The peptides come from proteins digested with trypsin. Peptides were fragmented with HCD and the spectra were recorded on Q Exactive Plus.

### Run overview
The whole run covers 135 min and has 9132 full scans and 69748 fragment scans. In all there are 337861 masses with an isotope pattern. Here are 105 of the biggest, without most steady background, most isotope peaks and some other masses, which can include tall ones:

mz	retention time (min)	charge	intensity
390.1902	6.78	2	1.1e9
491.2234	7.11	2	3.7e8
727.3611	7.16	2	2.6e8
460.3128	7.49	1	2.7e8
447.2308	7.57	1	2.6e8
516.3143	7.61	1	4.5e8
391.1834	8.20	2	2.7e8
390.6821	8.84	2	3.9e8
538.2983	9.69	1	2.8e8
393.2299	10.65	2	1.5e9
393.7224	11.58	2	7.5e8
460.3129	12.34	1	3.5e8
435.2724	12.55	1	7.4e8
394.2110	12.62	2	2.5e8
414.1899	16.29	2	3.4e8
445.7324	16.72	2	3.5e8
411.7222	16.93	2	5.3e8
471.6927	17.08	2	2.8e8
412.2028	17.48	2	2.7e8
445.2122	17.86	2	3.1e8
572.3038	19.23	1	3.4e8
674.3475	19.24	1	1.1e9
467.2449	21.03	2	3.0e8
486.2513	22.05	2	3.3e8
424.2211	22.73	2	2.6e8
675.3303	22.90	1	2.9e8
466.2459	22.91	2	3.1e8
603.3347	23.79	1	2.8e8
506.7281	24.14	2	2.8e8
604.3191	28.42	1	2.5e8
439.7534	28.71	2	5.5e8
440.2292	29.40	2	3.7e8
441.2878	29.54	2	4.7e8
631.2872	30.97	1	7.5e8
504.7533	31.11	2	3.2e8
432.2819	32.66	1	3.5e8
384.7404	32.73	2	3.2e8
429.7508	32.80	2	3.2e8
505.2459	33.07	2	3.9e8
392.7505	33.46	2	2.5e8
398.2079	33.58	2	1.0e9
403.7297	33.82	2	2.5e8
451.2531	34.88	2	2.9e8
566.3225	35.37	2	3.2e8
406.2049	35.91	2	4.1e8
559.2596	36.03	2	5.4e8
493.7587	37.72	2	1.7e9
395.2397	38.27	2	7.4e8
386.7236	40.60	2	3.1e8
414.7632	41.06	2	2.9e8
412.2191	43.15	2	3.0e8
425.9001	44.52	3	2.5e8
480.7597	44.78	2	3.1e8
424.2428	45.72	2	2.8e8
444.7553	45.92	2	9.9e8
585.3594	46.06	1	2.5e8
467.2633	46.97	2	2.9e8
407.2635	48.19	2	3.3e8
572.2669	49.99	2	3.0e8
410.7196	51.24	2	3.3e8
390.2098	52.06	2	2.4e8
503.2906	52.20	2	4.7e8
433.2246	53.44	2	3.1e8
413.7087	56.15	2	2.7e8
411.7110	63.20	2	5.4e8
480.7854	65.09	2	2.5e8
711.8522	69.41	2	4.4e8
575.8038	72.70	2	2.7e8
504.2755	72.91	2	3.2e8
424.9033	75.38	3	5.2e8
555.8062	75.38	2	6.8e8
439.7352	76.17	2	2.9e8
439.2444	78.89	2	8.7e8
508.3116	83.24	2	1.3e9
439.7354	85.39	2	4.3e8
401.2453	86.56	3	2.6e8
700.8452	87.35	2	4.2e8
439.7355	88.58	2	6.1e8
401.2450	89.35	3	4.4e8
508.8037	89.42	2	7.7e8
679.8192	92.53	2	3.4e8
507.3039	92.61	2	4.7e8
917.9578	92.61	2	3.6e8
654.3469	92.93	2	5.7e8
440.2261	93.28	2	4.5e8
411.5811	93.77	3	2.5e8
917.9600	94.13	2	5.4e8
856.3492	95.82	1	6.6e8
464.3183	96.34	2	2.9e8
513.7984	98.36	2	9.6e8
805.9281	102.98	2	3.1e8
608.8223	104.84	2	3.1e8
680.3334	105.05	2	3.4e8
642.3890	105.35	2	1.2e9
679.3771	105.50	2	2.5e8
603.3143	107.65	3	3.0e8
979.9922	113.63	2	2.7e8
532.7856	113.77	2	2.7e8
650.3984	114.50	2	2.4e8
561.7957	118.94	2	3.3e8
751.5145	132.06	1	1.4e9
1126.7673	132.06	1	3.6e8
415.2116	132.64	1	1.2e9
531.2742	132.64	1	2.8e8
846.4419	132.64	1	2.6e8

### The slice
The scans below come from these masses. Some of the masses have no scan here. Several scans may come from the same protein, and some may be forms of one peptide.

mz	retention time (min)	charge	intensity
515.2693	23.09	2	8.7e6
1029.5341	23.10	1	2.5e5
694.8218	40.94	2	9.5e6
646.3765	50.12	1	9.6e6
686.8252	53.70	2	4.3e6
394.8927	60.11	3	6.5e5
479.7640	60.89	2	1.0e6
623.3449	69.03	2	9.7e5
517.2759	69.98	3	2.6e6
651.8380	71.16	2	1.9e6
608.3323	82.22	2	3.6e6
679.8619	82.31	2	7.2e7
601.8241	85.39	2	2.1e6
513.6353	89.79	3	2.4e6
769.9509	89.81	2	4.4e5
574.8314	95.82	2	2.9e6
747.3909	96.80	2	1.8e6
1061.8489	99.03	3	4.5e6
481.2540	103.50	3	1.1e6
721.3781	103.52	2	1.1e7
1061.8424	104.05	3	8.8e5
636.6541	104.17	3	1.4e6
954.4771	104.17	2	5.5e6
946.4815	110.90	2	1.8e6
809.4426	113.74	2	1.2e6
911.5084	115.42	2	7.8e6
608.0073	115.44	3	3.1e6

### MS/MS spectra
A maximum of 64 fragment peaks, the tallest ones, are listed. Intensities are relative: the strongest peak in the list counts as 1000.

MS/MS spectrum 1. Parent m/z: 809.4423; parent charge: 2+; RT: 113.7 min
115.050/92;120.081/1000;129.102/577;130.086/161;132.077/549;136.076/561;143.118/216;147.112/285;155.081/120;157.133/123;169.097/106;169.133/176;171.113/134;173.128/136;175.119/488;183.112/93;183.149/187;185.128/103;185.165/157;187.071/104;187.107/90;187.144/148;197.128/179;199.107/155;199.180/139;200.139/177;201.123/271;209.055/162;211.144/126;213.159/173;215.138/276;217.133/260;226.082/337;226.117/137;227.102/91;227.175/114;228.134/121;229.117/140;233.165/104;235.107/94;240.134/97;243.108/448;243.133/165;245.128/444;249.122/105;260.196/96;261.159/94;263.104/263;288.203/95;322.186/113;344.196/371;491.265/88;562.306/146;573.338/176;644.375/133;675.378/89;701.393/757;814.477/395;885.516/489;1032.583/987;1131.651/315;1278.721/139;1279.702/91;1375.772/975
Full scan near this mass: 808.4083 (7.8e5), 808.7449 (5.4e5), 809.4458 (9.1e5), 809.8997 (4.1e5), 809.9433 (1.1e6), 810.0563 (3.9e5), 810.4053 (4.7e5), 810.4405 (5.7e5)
Fragment matches: 175.12 y(1) | 288.20 y(2) | 573.34 y(5) | 644.38 y(6) | 701.39 y(7) | 814.48 y(8) | 885.52 y(9) | 1032.58 y(10) | 1131.65 y(11) | 1278.72 y(12) | 1375.77 y(13) | 243.11 b(2) | 226.08 b(2)-NH3 | 143.12 int(LG-CO) | 157.13 int(AL-CO) | 171.11 int(LG) | 185.13 int(AL) | 185.17 int(VI-CO) | 187.07 int(GE) | 201.12 int(EV-CO) | 213.16 int(VI) | 217.13 int(PF-CO) | 226.12 int(QP) | 229.12 int(EV) | 245.13 int(PF) | 344.20 int(PFV) | 491.27 int(PFVF) | 562.31 int(PFVFA) | 120.08 imm(F)
Matches: {"NQPFVFALGAGEVIR": "firm"}

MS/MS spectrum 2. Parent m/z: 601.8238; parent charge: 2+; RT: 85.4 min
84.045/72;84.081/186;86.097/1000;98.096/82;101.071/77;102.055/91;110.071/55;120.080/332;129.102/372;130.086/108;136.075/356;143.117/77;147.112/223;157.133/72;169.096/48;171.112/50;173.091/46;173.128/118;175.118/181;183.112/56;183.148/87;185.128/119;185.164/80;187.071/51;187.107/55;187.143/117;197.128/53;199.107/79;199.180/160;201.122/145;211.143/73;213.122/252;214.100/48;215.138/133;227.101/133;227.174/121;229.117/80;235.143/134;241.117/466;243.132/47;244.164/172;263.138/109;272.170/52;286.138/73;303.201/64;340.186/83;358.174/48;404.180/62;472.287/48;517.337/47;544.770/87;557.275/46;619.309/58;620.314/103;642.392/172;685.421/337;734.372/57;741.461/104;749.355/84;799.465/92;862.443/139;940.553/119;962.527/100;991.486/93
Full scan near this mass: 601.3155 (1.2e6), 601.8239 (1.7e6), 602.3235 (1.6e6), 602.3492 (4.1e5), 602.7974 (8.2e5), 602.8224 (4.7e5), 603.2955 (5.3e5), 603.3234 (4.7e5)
Fragment matches: 175.12 y(1) | 620.31 y(5) | 749.36 y(6) | 862.44 y(7) | 991.49 y(8) | 544.77 y(9)++ | 211.14 b(2) | 340.19 b(3) | 183.15 a(2) | 84.05 imm(E-H2O) | 86.10 imm(L/I) | 102.06 imm(E)
Matches: {"LPELEALC[+57.0215]TR at M+1": "fair"}

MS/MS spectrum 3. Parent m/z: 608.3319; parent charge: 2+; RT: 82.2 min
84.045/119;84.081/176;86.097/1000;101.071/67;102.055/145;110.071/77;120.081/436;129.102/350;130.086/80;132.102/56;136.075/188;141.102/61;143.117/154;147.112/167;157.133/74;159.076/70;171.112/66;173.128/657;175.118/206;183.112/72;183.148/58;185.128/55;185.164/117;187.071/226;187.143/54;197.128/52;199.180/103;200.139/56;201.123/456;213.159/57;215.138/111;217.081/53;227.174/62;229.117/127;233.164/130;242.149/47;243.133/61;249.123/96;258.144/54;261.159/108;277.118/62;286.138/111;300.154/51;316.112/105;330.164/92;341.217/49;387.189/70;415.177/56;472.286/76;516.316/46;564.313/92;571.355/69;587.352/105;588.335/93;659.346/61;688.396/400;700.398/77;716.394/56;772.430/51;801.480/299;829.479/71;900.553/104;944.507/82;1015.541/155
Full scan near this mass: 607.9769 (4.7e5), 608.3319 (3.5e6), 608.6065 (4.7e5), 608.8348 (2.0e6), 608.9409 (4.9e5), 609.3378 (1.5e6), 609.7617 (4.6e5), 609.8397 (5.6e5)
Fragment matches: 147.11 y(1) | 588.34 y(5) | 716.39 y(6) | 829.48 y(7) | 944.51 y(8) | 1015.54 y(9) | 201.12 b(2) | 387.19 b(4) | 129.10 y(1)-H2O | 130.09 y(1)-NH3 | 258.14 y(2)-H2O | 183.11 b(2)-H2O | 173.13 a(2) | 300.15 int(LAD) | 84.05 imm(E-H2O) | 84.08 imm(K-NH3) | 86.10 imm(L/I) | 101.07 imm(Q) | 102.06 imm(E)
Matches: {"SLADLQAQLEK": "good"}

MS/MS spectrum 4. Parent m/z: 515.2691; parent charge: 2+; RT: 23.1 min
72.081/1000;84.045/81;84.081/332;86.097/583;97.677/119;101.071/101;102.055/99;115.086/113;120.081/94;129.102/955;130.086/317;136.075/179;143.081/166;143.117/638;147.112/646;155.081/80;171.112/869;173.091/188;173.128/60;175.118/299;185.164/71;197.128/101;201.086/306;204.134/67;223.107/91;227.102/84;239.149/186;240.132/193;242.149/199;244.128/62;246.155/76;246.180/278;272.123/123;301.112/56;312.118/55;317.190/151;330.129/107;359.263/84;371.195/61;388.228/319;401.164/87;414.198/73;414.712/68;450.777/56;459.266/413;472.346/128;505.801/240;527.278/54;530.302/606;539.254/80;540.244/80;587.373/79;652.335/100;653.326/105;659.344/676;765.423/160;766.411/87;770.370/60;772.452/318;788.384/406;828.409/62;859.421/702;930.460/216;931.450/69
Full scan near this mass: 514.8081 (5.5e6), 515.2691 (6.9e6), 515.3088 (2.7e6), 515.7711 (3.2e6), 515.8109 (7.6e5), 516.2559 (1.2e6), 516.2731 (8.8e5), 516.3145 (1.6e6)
Fragment matches: 175.12 y(1) | 246.16 y(2) | 317.19 y(3) | 388.23 y(4) | 459.27 y(5) | 530.30 y(6) | 659.34 y(7) | 788.38 y(8) | 859.42 y(9) | 930.46 y(10) | 171.11 b(2) | 242.15 b(3) | 371.20 b(4) | 770.37 y(8)-H2O | 143.12 a(2) | 115.09 int(AA-CO) | 143.08 int(AA) | 173.09 int(AE-CO) | 201.09 int(AE) | 272.12 int(AAE) | 312.12 int(AEE-H2O) | 330.13 int(AEE) | 401.16 int(AAEE) | 72.08 imm(V) | 84.05 imm(E-H2O) | 102.06 imm(E)
Matches: {"VAAEEAAAAAR": "firm"}

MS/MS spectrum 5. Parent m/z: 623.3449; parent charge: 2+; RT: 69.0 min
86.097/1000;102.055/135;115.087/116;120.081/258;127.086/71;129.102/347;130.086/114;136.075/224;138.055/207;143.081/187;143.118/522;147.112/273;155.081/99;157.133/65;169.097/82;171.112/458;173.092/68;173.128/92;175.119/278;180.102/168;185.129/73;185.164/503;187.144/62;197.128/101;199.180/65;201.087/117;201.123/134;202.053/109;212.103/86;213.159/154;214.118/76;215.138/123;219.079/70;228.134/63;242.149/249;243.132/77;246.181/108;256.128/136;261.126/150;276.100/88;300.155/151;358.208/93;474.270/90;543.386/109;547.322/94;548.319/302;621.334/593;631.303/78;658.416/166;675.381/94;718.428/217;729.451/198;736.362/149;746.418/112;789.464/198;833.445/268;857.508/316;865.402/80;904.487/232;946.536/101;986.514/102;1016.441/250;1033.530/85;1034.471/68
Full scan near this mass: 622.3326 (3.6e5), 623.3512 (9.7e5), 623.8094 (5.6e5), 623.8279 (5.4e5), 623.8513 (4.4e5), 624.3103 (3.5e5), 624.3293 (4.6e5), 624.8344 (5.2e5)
Fragment matches: 175.12 y(1) | 547.32 y(5) | 675.38 y(6) | 746.42 y(7) | 833.45 y(8) | 946.54 y(9) | 171.11 b(2) | 300.16 b(3) | 143.12 a(2) | 86.10 imm(L/I) | 102.06 imm(E)
Matches: {"GLELSAQGTLTR": "good"}

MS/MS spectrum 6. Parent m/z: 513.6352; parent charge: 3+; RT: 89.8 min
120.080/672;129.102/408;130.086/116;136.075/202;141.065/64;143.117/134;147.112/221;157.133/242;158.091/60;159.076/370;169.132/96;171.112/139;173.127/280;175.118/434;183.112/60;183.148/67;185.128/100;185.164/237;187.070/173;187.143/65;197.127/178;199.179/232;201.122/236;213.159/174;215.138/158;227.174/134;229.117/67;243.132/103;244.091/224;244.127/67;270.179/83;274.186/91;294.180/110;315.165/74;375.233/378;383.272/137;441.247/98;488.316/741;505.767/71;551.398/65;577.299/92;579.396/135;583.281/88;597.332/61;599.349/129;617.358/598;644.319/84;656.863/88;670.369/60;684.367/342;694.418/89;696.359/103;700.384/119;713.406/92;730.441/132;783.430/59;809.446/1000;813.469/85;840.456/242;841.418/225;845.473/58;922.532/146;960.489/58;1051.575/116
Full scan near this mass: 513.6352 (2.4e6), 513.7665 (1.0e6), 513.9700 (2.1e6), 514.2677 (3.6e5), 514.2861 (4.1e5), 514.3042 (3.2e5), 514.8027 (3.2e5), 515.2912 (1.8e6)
Fragment matches: 175.12 y(1) | 274.19 y(2) | 375.23 y(3) | 488.32 y(4) | 617.36 y(5) | 730.44 y(6) | 845.47 y(7) | 960.49 y(8) | 656.86 y(11)++ | 713.41 y(12)++ | 227.17 b(2) | 383.27 b(3) | 579.40 b(5) | 694.42 b(6) | 809.45 b(7) | 922.53 b(8) | 1051.58 b(9) | 158.09 y(1)-NH3 | 599.35 y(5)-H2O | 199.18 a(2) | 551.40 a(5) | 169.13 int(PV-CO) | 173.13 int(TV-CO) | 183.11 int(TV-H2O) | 187.14 int(LT-CO) | 197.13 int(PV) | 201.12 int(TV) | 215.14 int(LT) | 229.12 int(DL) | 243.13 int(LE)
Matches: {"LLRPVDDLELTVR": "firm"}

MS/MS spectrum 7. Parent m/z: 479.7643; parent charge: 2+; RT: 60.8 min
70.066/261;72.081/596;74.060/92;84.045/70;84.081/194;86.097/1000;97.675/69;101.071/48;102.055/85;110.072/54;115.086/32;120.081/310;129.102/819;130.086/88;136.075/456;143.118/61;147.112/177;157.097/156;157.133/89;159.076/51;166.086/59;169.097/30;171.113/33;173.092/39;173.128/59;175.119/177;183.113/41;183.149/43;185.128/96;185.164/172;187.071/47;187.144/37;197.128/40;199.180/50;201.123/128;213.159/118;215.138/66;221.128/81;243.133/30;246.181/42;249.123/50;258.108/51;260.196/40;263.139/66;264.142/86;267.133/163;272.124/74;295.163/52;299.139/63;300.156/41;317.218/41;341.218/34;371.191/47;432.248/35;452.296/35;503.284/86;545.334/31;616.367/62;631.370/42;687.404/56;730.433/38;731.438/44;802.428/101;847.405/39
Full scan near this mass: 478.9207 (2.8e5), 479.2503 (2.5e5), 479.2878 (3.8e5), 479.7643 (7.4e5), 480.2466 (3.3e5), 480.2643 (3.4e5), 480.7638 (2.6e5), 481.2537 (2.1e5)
Fragment matches: 147.11 y(1) | 246.18 y(2) | 317.22 y(3) | 432.25 y(4) | 503.28 y(5) | 616.37 y(6) | 687.40 y(7) | 802.43 y(8) | 157.10 b(2) | 272.12 b(3) | 130.09 y(1)-NH3 | 129.10 a(2) | 143.12 int(AV-CO) | 157.13 int(AL-CO) | 159.08 int(DA-CO) | 171.11 int(AV) | 185.13 int(AL) | 187.07 int(DA) | 258.11 int(AN[+0.9840]A) | 300.16 int(DAL) | 371.19 int(DALA) | 72.08 imm(V) | 84.08 imm(K-NH3) | 86.10 imm(L/I)
Matches: {"GVDALAN[+0.9840]AVK": "firm"}

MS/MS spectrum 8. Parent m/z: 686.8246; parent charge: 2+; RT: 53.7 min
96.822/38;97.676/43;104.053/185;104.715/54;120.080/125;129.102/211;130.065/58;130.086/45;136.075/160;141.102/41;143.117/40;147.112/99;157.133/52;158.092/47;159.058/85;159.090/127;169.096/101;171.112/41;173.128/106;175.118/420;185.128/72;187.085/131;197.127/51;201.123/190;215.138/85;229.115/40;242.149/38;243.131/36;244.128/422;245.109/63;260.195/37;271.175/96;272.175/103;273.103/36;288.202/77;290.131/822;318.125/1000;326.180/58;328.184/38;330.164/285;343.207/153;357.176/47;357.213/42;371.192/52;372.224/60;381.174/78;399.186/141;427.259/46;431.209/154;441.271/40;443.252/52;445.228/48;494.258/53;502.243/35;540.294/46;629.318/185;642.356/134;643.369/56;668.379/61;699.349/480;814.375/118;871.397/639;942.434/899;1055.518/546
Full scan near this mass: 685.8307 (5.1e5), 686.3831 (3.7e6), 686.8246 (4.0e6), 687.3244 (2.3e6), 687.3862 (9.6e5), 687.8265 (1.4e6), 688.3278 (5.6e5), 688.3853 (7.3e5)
Fragment matches: 175.12 y(1) | 343.21 y(3) | 699.35 y(7) | 814.38 y(8) | 871.40 y(9) | 942.43 y(10) | 1055.52 y(11) | 318.13 b(2) | 431.21 b(3) | 502.24 b(4) | 158.09 y(1)-NH3 | 326.18 y(3)-NH3 | 290.13 a(2) | 141.10 int(PA-CO) | 157.13 int(IA-CO) | 169.10 int(PA) | 185.13 int(IA) | 242.15 int(IAG) | 357.18 int(IAGD) | 104.05 imm(M) | 159.09 imm(W)
Matches: {"MWIAGDGGNQPAR": "firm"}

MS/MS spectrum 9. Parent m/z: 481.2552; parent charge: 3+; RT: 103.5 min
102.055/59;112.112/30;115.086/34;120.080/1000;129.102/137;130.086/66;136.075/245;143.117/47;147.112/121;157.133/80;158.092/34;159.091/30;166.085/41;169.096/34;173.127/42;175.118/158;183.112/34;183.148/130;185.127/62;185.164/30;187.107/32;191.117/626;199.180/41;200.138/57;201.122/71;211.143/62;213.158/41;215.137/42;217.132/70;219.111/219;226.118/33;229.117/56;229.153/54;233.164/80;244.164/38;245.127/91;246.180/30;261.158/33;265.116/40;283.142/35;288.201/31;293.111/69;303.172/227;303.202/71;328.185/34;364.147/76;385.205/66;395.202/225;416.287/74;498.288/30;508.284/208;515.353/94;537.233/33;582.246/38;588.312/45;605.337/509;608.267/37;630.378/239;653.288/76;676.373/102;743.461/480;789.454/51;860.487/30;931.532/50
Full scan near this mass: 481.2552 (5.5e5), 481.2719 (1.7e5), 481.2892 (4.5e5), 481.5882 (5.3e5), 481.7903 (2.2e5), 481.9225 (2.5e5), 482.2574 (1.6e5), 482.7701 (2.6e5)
Fragment matches: 175.12 y(1) | 395.20 y(3) | 508.28 y(4) | 605.34 y(5) | 303.17 y(5)++ | 676.37 y(6) | 789.45 y(7) | 860.49 y(8) | 931.53 y(9) | 219.11 b(2) | 582.25 b(5) | 653.29 b(6) | 158.09 y(1)-NH3 | 588.31 y(5)-NH3 | 191.12 a(2) | 157.13 int(AL-CO) | 169.10 int(AP) | 183.15 int(PL-CO) | 185.13 int(AL) | 211.14 int(PL) | 265.12 int(YE-CO) | 293.11 int(YE) | 364.15 int(YEA) | 385.21 int(EAAL) | 102.06 imm(E) | 120.08 imm(F) | 136.08 imm(Y)
Matches: {"AFYEAALAPLGYR": "firm"}

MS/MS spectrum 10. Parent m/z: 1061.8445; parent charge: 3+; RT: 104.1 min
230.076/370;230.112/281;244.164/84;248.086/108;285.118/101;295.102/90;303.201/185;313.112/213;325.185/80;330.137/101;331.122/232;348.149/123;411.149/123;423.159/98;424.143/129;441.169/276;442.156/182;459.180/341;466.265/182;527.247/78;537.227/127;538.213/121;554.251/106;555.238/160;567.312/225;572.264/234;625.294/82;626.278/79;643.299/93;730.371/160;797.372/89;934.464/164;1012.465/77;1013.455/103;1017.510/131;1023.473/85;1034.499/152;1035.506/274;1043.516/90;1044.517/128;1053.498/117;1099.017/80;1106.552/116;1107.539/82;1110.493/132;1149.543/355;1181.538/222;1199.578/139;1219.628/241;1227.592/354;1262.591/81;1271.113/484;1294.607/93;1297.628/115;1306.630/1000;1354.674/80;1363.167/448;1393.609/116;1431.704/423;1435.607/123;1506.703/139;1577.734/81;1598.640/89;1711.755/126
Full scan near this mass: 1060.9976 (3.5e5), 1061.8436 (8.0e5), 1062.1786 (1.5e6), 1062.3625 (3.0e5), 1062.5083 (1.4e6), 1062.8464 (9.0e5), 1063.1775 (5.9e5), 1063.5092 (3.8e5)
Fragment matches: 303.20 y(3) | 466.27 y(4) | 567.31 y(5) | 730.37 y(6) | 934.46 y(8) | 1035.51 y(9) | 1106.55 y(10) | 1219.63 y(11) | 1431.70 y(13) | 1034.50 y(18)++ | 1099.02 y(19)++ | 1149.54 y(20)++ | 1271.11 y(23)++ | 1306.63 y(24)++ | 1363.17 y(25)++ | 230.08 b(2) | 331.12 b(3) | 459.18 b(4) | 572.26 b(5) | 643.30 b(6) | 1017.51 y(9)-H2O | 1262.59 y(23)-NH3++ | 1297.63 y(24)-H2O++ | 313.11 b(3)-H2O | 441.17 b(4)-H2O | 442.16 b(4)-NH3 | 554.25 b(5)-H2O | 555.24 b(5)-NH3 | 625.29 b(6)-H2O | 626.28 b(6)-NH3 | 230.11 int(TQ)
Matches: {"NN[+0.9840]TQIASGVTETTYRDPDLATGFYTYGVK": "fair", "N[+0.9840]NTQIASGVTETTYRDPDLATGFYTYGVK": "speculative"}
These differ only in where the modification sits.

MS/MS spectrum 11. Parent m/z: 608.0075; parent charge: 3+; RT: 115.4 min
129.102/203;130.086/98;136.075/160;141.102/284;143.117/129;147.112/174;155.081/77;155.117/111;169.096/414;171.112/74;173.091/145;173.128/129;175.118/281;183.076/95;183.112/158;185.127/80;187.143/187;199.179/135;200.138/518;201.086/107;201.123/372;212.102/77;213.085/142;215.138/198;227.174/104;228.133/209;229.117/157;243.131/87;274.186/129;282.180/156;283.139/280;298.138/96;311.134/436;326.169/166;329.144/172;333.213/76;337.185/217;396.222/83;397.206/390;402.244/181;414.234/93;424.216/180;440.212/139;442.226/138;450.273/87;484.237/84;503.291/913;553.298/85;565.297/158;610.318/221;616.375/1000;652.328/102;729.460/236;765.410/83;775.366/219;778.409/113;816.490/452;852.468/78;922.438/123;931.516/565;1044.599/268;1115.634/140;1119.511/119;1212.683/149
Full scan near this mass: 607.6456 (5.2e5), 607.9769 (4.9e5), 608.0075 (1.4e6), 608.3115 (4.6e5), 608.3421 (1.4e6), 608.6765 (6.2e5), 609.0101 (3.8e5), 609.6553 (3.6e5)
Fragment matches: 175.12 y(1) | 274.19 y(2) | 402.24 y(3) | 503.29 y(4) | 616.38 y(5) | 729.46 y(6) | 816.49 y(7) | 931.52 y(8) | 1044.60 y(9) | 1115.63 y(10) | 1212.68 y(11) | 201.09 b(2) | 329.14 b(4) | 442.23 b(5) | 610.32 b(7) | 778.41 b(9) | 183.08 b(2)-H2O | 311.13 b(4)-H2O | 424.22 b(5)-H2O | 173.09 a(2) | 414.23 a(5) | 141.10 int(PA-CO) | 169.10 int(PA) | 173.13 int(SL-CO) | 183.11 int(SL-H2O) | 185.13 int(AL) | 187.14 int(IT-CO) | 199.18 int(LI-CO) | 200.14 int(QV-CO) | 201.12 int(SL) | 215.14 int(IT) | 227.17 int(LI) | 228.13 int(QV) | 229.12 int(LD) | 282.18 int(ALP) | 337.19 int(PAPA) | 397.21 int(PALD) | 484.24 int(PALDS) | 565.30 int(PAPALD)
Matches: {"EAGALPAPALDSLITQVR": "firm"}

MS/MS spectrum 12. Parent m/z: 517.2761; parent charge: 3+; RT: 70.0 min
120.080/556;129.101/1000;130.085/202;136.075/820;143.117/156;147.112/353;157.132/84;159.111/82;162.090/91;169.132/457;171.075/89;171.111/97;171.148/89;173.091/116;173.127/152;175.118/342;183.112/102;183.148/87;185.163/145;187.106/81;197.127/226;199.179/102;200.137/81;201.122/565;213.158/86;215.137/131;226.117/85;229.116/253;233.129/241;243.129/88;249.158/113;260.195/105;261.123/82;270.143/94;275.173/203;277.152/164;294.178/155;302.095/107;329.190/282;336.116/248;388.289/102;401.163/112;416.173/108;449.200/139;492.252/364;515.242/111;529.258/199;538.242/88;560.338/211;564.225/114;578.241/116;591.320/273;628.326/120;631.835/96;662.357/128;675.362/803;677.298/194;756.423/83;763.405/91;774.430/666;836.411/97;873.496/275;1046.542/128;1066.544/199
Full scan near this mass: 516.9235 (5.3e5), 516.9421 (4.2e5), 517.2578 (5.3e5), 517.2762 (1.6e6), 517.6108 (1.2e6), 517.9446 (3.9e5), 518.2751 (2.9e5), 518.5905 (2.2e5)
Fragment matches: 147.11 y(1) | 260.20 y(2) | 388.29 y(3) | 560.34 y(5) | 675.36 y(6) | 774.43 y(7) | 873.50 y(8) | 229.12 b(2) | 401.16 b(4) | 564.23 b(5) | 129.10 y(1)-H2O | 130.09 y(1)-NH3 | 756.42 y(7)-H2O | 201.12 a(2) | 302.10 int(EGD) | 336.12 int(GDY) | 416.17 int(N[+0.9840]GDK) | 449.20 int(GDYL) | 136.08 imm(Y)
Matches: {"VEGDYLVVN[+0.9840]GDKIK": "firm"}

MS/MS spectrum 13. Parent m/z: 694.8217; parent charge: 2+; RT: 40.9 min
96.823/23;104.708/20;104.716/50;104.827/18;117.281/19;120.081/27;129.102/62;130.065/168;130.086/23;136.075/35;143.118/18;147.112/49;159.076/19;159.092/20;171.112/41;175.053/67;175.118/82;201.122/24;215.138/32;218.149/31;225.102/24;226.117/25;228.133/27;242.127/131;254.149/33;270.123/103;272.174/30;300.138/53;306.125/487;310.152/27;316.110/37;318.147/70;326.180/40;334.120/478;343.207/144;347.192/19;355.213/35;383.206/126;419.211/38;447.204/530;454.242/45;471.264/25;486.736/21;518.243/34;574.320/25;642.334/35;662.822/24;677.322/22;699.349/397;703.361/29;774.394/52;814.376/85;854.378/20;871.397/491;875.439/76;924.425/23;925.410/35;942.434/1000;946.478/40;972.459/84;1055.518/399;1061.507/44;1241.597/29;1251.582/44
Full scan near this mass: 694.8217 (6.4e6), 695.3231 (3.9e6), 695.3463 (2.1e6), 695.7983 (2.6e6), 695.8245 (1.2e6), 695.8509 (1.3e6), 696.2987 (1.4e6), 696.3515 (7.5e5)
Relative to scan 8, the neutral mass is about 15.99 Da heavier. The peaks in common include that scan's y(1), y(3), y(7), y(8), y(9), y(10) and y(11). Moved by the same mass: scan 8's b(2) to 334.12, b(3) to 447.20, b(4) to 518.24.
Fragment matches: 175.12 y(1) | 343.21 y(3) | 471.26 y(4) | 642.33 y(6) | 699.35 y(7) | 814.38 y(8) | 871.40 y(9) | 942.43 y(10) | 1055.52 y(11) | 1241.60 y(12) | 334.12 b(2) | 447.20 b(3) | 518.24 b(4) | 326.18 y(3)-NH3 | 454.24 y(4)-NH3 | 854.38 y(9)-NH3 | 924.43 y(10)-H2O | 925.41 y(10)-NH3 | 270.12 b(2)-CH4SO | 316.11 b(2)-H2O | 383.21 b(3)-CH4SO | 306.13 a(2) | 419.21 a(3) | 662.82 prec-CH4SO++ | 226.12 int(QP) | 159.09 imm(W)
Matches: {"M[+15.9949]WIAGDGGNQPAR": "firm"}

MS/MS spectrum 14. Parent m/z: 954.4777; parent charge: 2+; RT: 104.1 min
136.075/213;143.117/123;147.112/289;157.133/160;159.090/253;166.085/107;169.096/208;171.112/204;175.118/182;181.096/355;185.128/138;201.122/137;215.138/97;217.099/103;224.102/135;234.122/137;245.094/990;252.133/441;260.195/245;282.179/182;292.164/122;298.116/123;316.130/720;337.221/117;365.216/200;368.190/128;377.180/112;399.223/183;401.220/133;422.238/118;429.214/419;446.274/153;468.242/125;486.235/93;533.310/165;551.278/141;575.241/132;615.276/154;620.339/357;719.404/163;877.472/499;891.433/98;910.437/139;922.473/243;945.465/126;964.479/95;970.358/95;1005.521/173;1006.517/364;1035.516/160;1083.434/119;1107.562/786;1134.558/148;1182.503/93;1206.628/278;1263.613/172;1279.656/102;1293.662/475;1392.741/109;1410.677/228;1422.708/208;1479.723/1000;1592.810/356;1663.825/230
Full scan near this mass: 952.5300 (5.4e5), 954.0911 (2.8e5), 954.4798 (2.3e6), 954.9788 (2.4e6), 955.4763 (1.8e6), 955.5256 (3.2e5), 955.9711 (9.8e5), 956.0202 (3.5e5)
Fragment matches: 147.11 y(1) | 260.20 y(2) | 446.27 y(3) | 533.31 y(4) | 620.34 y(5) | 719.40 y(6) | 877.47 y(8) | 1006.52 y(9) | 1107.56 y(10) | 1206.63 y(11) | 1293.66 y(12) | 1422.71 y(13) | 1479.72 y(14) | 1592.81 y(15) | 245.09 b(2) | 316.13 b(3) | 429.21 b(4) | 486.24 b(5) | 615.28 b(6) | 181.10 b(2)-CH4SO | 252.13 b(3)-CH4SO | 365.22 b(4)-CH4SO | 422.24 b(5)-CH4SO | 551.28 b(6)-CH4SO | 217.10 a(2) | 401.22 a(4) | 922.47 prec-CH4SO++ | 945.47 prec-H2O++ | 143.12 int(LG-CO) | 157.13 int(AL-CO) | 169.10 int(PA) | 171.11 int(LG) | 185.13 int(AL) | 201.12 int(VT) | 282.18 int(PAL) | 468.24 int(PALGE) | 159.09 imm(W)
Matches: {"M[+15.9949]PALGESVTEGTVSSWLK": "firm"}

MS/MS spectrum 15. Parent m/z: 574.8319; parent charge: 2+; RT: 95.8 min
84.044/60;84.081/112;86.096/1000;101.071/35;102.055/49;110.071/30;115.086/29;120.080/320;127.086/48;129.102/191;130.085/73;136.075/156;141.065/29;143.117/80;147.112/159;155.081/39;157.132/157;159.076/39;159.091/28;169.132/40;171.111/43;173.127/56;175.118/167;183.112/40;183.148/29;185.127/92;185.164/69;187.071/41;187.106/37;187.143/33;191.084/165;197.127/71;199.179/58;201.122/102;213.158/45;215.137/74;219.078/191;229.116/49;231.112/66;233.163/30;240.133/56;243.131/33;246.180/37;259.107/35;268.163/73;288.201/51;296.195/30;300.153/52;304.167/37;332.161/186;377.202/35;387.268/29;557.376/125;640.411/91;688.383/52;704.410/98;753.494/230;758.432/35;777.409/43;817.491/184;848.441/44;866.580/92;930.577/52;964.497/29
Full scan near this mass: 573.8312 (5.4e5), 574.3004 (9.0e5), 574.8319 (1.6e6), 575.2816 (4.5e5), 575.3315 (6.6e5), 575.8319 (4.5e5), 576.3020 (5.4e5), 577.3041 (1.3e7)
Fragment matches: 175.12 y(1) | 288.20 y(2) | 387.27 y(3) | 557.38 y(5) | 704.41 y(6) | 817.49 y(7) | 930.58 y(8) | 219.08 b(2) | 332.16 b(3) | 640.41 y(6)-CH4SO | 753.49 y(7)-CH4SO | 866.58 y(8)-CH4SO | 155.08 b(2)-CH4SO | 268.16 b(3)-CH4SO | 191.08 a(2) | 304.17 a(3) | 86.10 imm(L/I)
Matches: {"M[+15.9949]AILM[+15.9949]GLVIR": "firm"}

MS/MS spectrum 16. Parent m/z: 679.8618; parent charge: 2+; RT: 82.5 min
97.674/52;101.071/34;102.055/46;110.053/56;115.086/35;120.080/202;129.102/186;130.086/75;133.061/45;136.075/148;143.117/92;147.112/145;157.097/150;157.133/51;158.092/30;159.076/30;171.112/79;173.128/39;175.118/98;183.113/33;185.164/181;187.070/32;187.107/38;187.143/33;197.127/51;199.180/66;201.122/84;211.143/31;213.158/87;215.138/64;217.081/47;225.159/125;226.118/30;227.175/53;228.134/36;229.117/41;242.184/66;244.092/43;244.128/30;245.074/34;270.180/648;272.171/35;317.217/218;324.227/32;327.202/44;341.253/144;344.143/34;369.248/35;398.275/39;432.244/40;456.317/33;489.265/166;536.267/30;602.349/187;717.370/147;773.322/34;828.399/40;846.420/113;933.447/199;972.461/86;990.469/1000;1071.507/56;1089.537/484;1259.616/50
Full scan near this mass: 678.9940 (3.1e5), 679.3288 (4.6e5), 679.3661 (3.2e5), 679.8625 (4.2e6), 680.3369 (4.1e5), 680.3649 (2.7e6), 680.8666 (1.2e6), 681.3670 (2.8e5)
Fragment matches: 147.11 y(1) | 317.22 y(3) | 432.24 y(4) | 489.27 y(5) | 602.35 y(6) | 717.37 y(7) | 846.42 y(8) | 933.45 y(9) | 990.47 y(10) | 1089.54 y(11) | 157.10 b(2) | 270.18 b(3) | 369.25 b(4) | 130.09 y(1)-NH3 | 828.40 y(8)-H2O | 972.46 y(10)-H2O | 536.27 y(11)-H2O++ | 129.10 a(2) | 242.18 a(3) | 341.25 a(4) | 143.12 int(GI-CO) | 171.11 int(GI) | 185.16 int(IV-CO) | 201.12 int(DL-CO) | 213.16 int(IV) | 217.08 int(SE) | 226.12 int(VGS-H2O) | 229.12 int(DL) | 244.13 int(VGS) | 245.07 int(ED) | 327.20 int(GIVG) | 102.06 imm(E)
Matches: {"VGIVGSEDLGN[+0.9840]GLK": "firm"}

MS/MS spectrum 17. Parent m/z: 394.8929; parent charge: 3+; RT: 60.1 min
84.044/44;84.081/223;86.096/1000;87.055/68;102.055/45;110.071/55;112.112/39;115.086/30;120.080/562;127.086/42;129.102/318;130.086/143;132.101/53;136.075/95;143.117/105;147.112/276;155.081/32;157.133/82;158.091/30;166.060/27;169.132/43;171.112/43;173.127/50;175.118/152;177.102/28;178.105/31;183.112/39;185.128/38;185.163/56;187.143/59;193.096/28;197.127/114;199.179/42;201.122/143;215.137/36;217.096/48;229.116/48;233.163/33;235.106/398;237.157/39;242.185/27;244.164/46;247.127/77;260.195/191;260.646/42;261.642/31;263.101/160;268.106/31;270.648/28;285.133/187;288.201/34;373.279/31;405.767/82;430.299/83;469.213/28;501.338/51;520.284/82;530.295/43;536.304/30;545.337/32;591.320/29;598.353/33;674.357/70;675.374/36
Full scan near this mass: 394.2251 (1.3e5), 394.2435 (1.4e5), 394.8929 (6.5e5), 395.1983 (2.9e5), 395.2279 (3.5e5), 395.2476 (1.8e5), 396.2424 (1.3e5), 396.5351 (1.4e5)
Fragment matches: 147.11 y(1) | 260.20 y(2) | 373.28 y(3) | 187.14 y(3)++ | 430.30 y(4) | 501.34 y(5) | 285.13 b(2) | 469.21 b(4) | 129.10 y(1)-H2O | 130.09 y(1)-NH3 | 242.19 y(2)-H2O | 598.35 y(6)-NH3 | 143.12 int(GI-CO) | 171.11 int(GI) | 84.08 imm(K-NH3) | 86.10 imm(L/I) | 87.06 imm(N) | 110.07 imm(H) | 120.08 imm(F)
Matches: {"FHPSVNAGIIK": "firm"}

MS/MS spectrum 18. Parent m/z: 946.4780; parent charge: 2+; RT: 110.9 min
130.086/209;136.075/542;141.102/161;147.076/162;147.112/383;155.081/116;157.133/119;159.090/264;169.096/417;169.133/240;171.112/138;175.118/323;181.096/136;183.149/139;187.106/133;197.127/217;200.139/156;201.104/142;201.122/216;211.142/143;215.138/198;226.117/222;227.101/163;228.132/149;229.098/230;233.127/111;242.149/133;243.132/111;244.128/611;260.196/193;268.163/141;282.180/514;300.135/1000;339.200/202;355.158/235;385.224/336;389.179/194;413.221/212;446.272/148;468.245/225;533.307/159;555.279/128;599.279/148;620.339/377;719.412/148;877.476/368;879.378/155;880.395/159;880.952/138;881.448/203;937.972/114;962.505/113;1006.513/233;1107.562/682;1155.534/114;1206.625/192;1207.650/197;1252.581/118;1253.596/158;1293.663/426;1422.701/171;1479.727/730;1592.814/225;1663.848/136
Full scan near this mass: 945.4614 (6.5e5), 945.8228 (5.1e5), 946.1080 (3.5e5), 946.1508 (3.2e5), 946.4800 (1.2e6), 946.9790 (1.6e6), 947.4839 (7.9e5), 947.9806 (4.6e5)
Against scan 14, this peptide measures about 16.00 Da lighter. Recurring here: scan 14's y(8), y(9), y(10), y(11), y(12), y(13), y(14) and y(15). Moved by the same mass: scan 14's b(2) to 229.10, b(3) to 300.14, b(4) to 413.22, b(6) to 599.28.
Fragment matches: 147.11 y(1) | 260.20 y(2) | 446.27 y(3) | 533.31 y(4) | 620.34 y(5) | 719.41 y(6) | 877.48 y(8) | 1006.51 y(9) | 1107.56 y(10) | 1206.63 y(11) | 1293.66 y(12) | 1422.70 y(13) | 1479.73 y(14) | 1592.81 y(15) | 1663.85 y(16) | 880.95 y(17)++ | 229.10 b(2) | 300.14 b(3) | 413.22 b(4) | 599.28 b(6) | 130.09 y(1)-NH3 | 1155.53 b(12)-H2O | 201.10 a(2) | 385.22 a(4) | 937.97 prec-NH3++ | 141.10 int(PA-CO) | 169.10 int(PA) | 171.11 int(LG) | 187.11 int(SV) | 201.12 int(VT) | 242.15 int(ALG) | 282.18 int(PAL) | 339.20 int(PALG) | 468.25 int(PALGE) | 555.28 int(PALGES) | 159.09 imm(W) | 881.45 y(17)++ isotope
Matches: {"MPALGESVTEGTVSSWLK": "firm"}

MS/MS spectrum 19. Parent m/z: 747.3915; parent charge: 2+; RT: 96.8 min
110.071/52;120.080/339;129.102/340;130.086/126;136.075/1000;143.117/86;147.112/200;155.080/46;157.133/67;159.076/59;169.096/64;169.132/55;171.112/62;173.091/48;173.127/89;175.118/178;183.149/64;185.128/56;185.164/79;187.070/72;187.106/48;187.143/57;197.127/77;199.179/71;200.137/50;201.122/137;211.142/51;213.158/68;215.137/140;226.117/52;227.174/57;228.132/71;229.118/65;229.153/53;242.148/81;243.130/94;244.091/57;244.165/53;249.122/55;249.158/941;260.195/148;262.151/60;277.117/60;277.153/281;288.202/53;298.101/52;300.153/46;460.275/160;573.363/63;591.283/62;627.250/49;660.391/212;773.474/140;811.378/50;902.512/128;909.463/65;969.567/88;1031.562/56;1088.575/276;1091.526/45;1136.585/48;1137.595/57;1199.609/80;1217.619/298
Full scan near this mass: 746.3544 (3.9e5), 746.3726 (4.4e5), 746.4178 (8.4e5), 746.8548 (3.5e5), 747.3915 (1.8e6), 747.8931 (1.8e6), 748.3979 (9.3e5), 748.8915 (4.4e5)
Fragment matches: 147.11 y(1) | 260.20 y(2) | 573.36 y(5) | 660.39 y(6) | 773.47 y(7) | 902.51 y(8) | 1031.56 y(9) | 1088.58 y(10) | 1217.62 y(11) | 277.15 b(2) | 1091.53 b(10) | 129.10 y(1)-H2O | 130.09 y(1)-NH3 | 1199.61 y(11)-H2O | 249.16 a(2) | 143.12 int(VA-CO) | 159.08 int(EG-CO) | 169.10 int(SV-H2O) | 171.11 int(VA) | 173.13 int(LS-CO) | 187.07 int(EG) | 187.11 int(SV) | 201.12 int(LS) | 215.14 int(LE-CO) | 243.13 int(LE) | 300.15 int(LEG) | 136.08 imm(Y)
Matches: {"YLEGEELSVAE[+14.0157]LK": "tentative"}

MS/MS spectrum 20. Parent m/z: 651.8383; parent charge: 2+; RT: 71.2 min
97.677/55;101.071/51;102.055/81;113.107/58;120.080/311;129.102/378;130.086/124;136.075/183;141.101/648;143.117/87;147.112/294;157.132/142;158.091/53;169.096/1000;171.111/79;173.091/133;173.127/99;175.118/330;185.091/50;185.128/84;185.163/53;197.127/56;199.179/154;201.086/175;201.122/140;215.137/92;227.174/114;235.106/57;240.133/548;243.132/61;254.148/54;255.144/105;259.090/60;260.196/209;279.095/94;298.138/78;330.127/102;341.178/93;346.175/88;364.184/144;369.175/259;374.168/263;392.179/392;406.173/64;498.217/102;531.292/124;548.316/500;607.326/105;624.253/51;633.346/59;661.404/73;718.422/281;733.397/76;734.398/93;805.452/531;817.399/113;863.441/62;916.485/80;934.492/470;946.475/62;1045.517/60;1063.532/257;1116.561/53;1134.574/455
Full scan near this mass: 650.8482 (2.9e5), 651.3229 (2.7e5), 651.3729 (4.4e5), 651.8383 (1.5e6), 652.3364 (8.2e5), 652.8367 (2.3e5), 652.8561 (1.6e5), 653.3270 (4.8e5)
Fragment matches: 175.12 y(1) | 548.32 y(4) | 661.40 y(5) | 718.42 y(6) | 805.45 y(7) | 934.49 y(8) | 1063.53 y(9) | 1134.57 y(10) | 169.10 b(2) | 240.13 b(3) | 369.18 b(4) | 498.22 b(5) | 158.09 y(1)-NH3 | 531.29 y(4)-NH3 | 916.49 y(8)-H2O | 1045.52 y(9)-H2O | 1116.56 y(10)-H2O | 624.25 b(7)-H2O | 141.10 a(2) | 341.18 a(4) | 143.12 int(GL-CO) | 171.11 int(GL) | 173.09 int(AE-CO) | 201.09 int(AE) | 259.09 int(EE) | 330.13 int(AEE) | 102.06 imm(E) | 136.08 imm(Y)
Matches: {"[+26.0157]-AAAEESGLPLYR": "good"}

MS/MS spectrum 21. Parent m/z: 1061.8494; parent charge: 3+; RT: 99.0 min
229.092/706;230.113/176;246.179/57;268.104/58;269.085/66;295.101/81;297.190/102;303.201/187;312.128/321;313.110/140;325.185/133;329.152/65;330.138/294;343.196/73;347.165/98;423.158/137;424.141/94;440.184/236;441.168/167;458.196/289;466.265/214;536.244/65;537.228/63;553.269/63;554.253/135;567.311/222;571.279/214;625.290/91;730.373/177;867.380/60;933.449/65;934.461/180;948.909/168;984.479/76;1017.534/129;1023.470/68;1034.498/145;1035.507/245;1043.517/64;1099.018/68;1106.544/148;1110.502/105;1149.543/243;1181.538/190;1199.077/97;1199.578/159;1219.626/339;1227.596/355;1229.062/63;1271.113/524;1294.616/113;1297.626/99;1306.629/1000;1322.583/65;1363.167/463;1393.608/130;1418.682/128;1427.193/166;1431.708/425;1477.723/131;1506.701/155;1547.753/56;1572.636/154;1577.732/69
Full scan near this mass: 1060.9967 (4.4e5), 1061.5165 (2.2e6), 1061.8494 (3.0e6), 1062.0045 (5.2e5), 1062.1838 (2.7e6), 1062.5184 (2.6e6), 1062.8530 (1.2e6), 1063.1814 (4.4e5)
Fragment matches: 246.18 y(2) | 303.20 y(3) | 466.27 y(4) | 567.31 y(5) | 730.37 y(6) | 934.46 y(8) | 1035.51 y(9) | 1106.54 y(10) | 1219.63 y(11) | 1431.71 y(13) | 933.45 y(16)++ | 1034.50 y(18)++ | 1099.02 y(19)++ | 1149.54 y(20)++ | 1199.08 y(21)++ | 1227.60 y(22)++ | 1271.11 y(23)++ | 1306.63 y(24)++ | 1363.17 y(25)++ | 1427.19 y(26)++ | 1477.72 y(27)++ | 229.09 b(2) | 330.14 b(3) | 458.20 b(4) | 571.28 b(5) | 1297.63 y(24)-H2O++ | 1418.68 y(26)-NH3++ | 312.13 b(3)-H2O | 313.11 b(3)-NH3 | 440.18 b(4)-H2O | 441.17 b(4)-NH3 | 553.27 b(5)-H2O | 554.25 b(5)-NH3 | 625.29 b(6)-NH3 | 230.11 int(TQ) | 325.19 int(TQI-H2O) | 343.20 int(TQI) | 536.24 int(TYRD) | 1199.58 y(21)++ isotope
Matches: {"NNTQIASGVTETTYRDPDLATGFYTYGVK at M+1": "firm"}

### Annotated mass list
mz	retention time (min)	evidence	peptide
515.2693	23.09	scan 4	VAAEEAAAAAR
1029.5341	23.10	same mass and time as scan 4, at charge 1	VAAEEAAAAAR
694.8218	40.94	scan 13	M[+15.9949]WIAGDGGNQPAR
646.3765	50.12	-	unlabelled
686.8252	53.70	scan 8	MWIAGDGGNQPAR
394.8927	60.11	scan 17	FHPSVNAGIIK
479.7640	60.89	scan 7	GVDALAN[+0.9840]AVK
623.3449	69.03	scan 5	GLELSAQGTLTR
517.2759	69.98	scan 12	VEGDYLVVN[+0.9840]GDKIK
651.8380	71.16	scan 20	[+26.0157]-AAAEESGLPLYR
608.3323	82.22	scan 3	SLADLQAQLEK
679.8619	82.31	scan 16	VGIVGSEDLGN[+0.9840]GLK
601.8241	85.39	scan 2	LPELEALC[+57.0215]TR at M+1 (uncertain)
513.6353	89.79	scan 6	LLRPVDDLELTVR
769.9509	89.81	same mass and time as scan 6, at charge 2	LLRPVDDLELTVR
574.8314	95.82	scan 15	M[+15.9949]AILM[+15.9949]GLVIR
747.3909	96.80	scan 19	YLEGEELSVAE[+14.0157]LK (only a guess)
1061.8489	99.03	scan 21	NNTQIASGVTETTYRDPDLATGFYTYGVK at M+1
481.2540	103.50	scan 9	AFYEAALAPLGYR
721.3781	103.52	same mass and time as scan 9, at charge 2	AFYEAALAPLGYR
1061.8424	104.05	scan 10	NN[+0.9840]TQIASGVTETTYRDPDLATGFYTYGVK (site uncertain)
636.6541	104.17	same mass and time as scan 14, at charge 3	M[+15.9949]PALGESVTEGTVSSWLK
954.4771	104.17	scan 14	M[+15.9949]PALGESVTEGTVSSWLK
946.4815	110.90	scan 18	MPALGESVTEGTVSSWLK
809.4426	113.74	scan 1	NQPFVFALGAGEVIR
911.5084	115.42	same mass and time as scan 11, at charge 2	EAGALPAPALDSLITQVR
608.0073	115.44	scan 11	EAGALPAPALDSLITQVR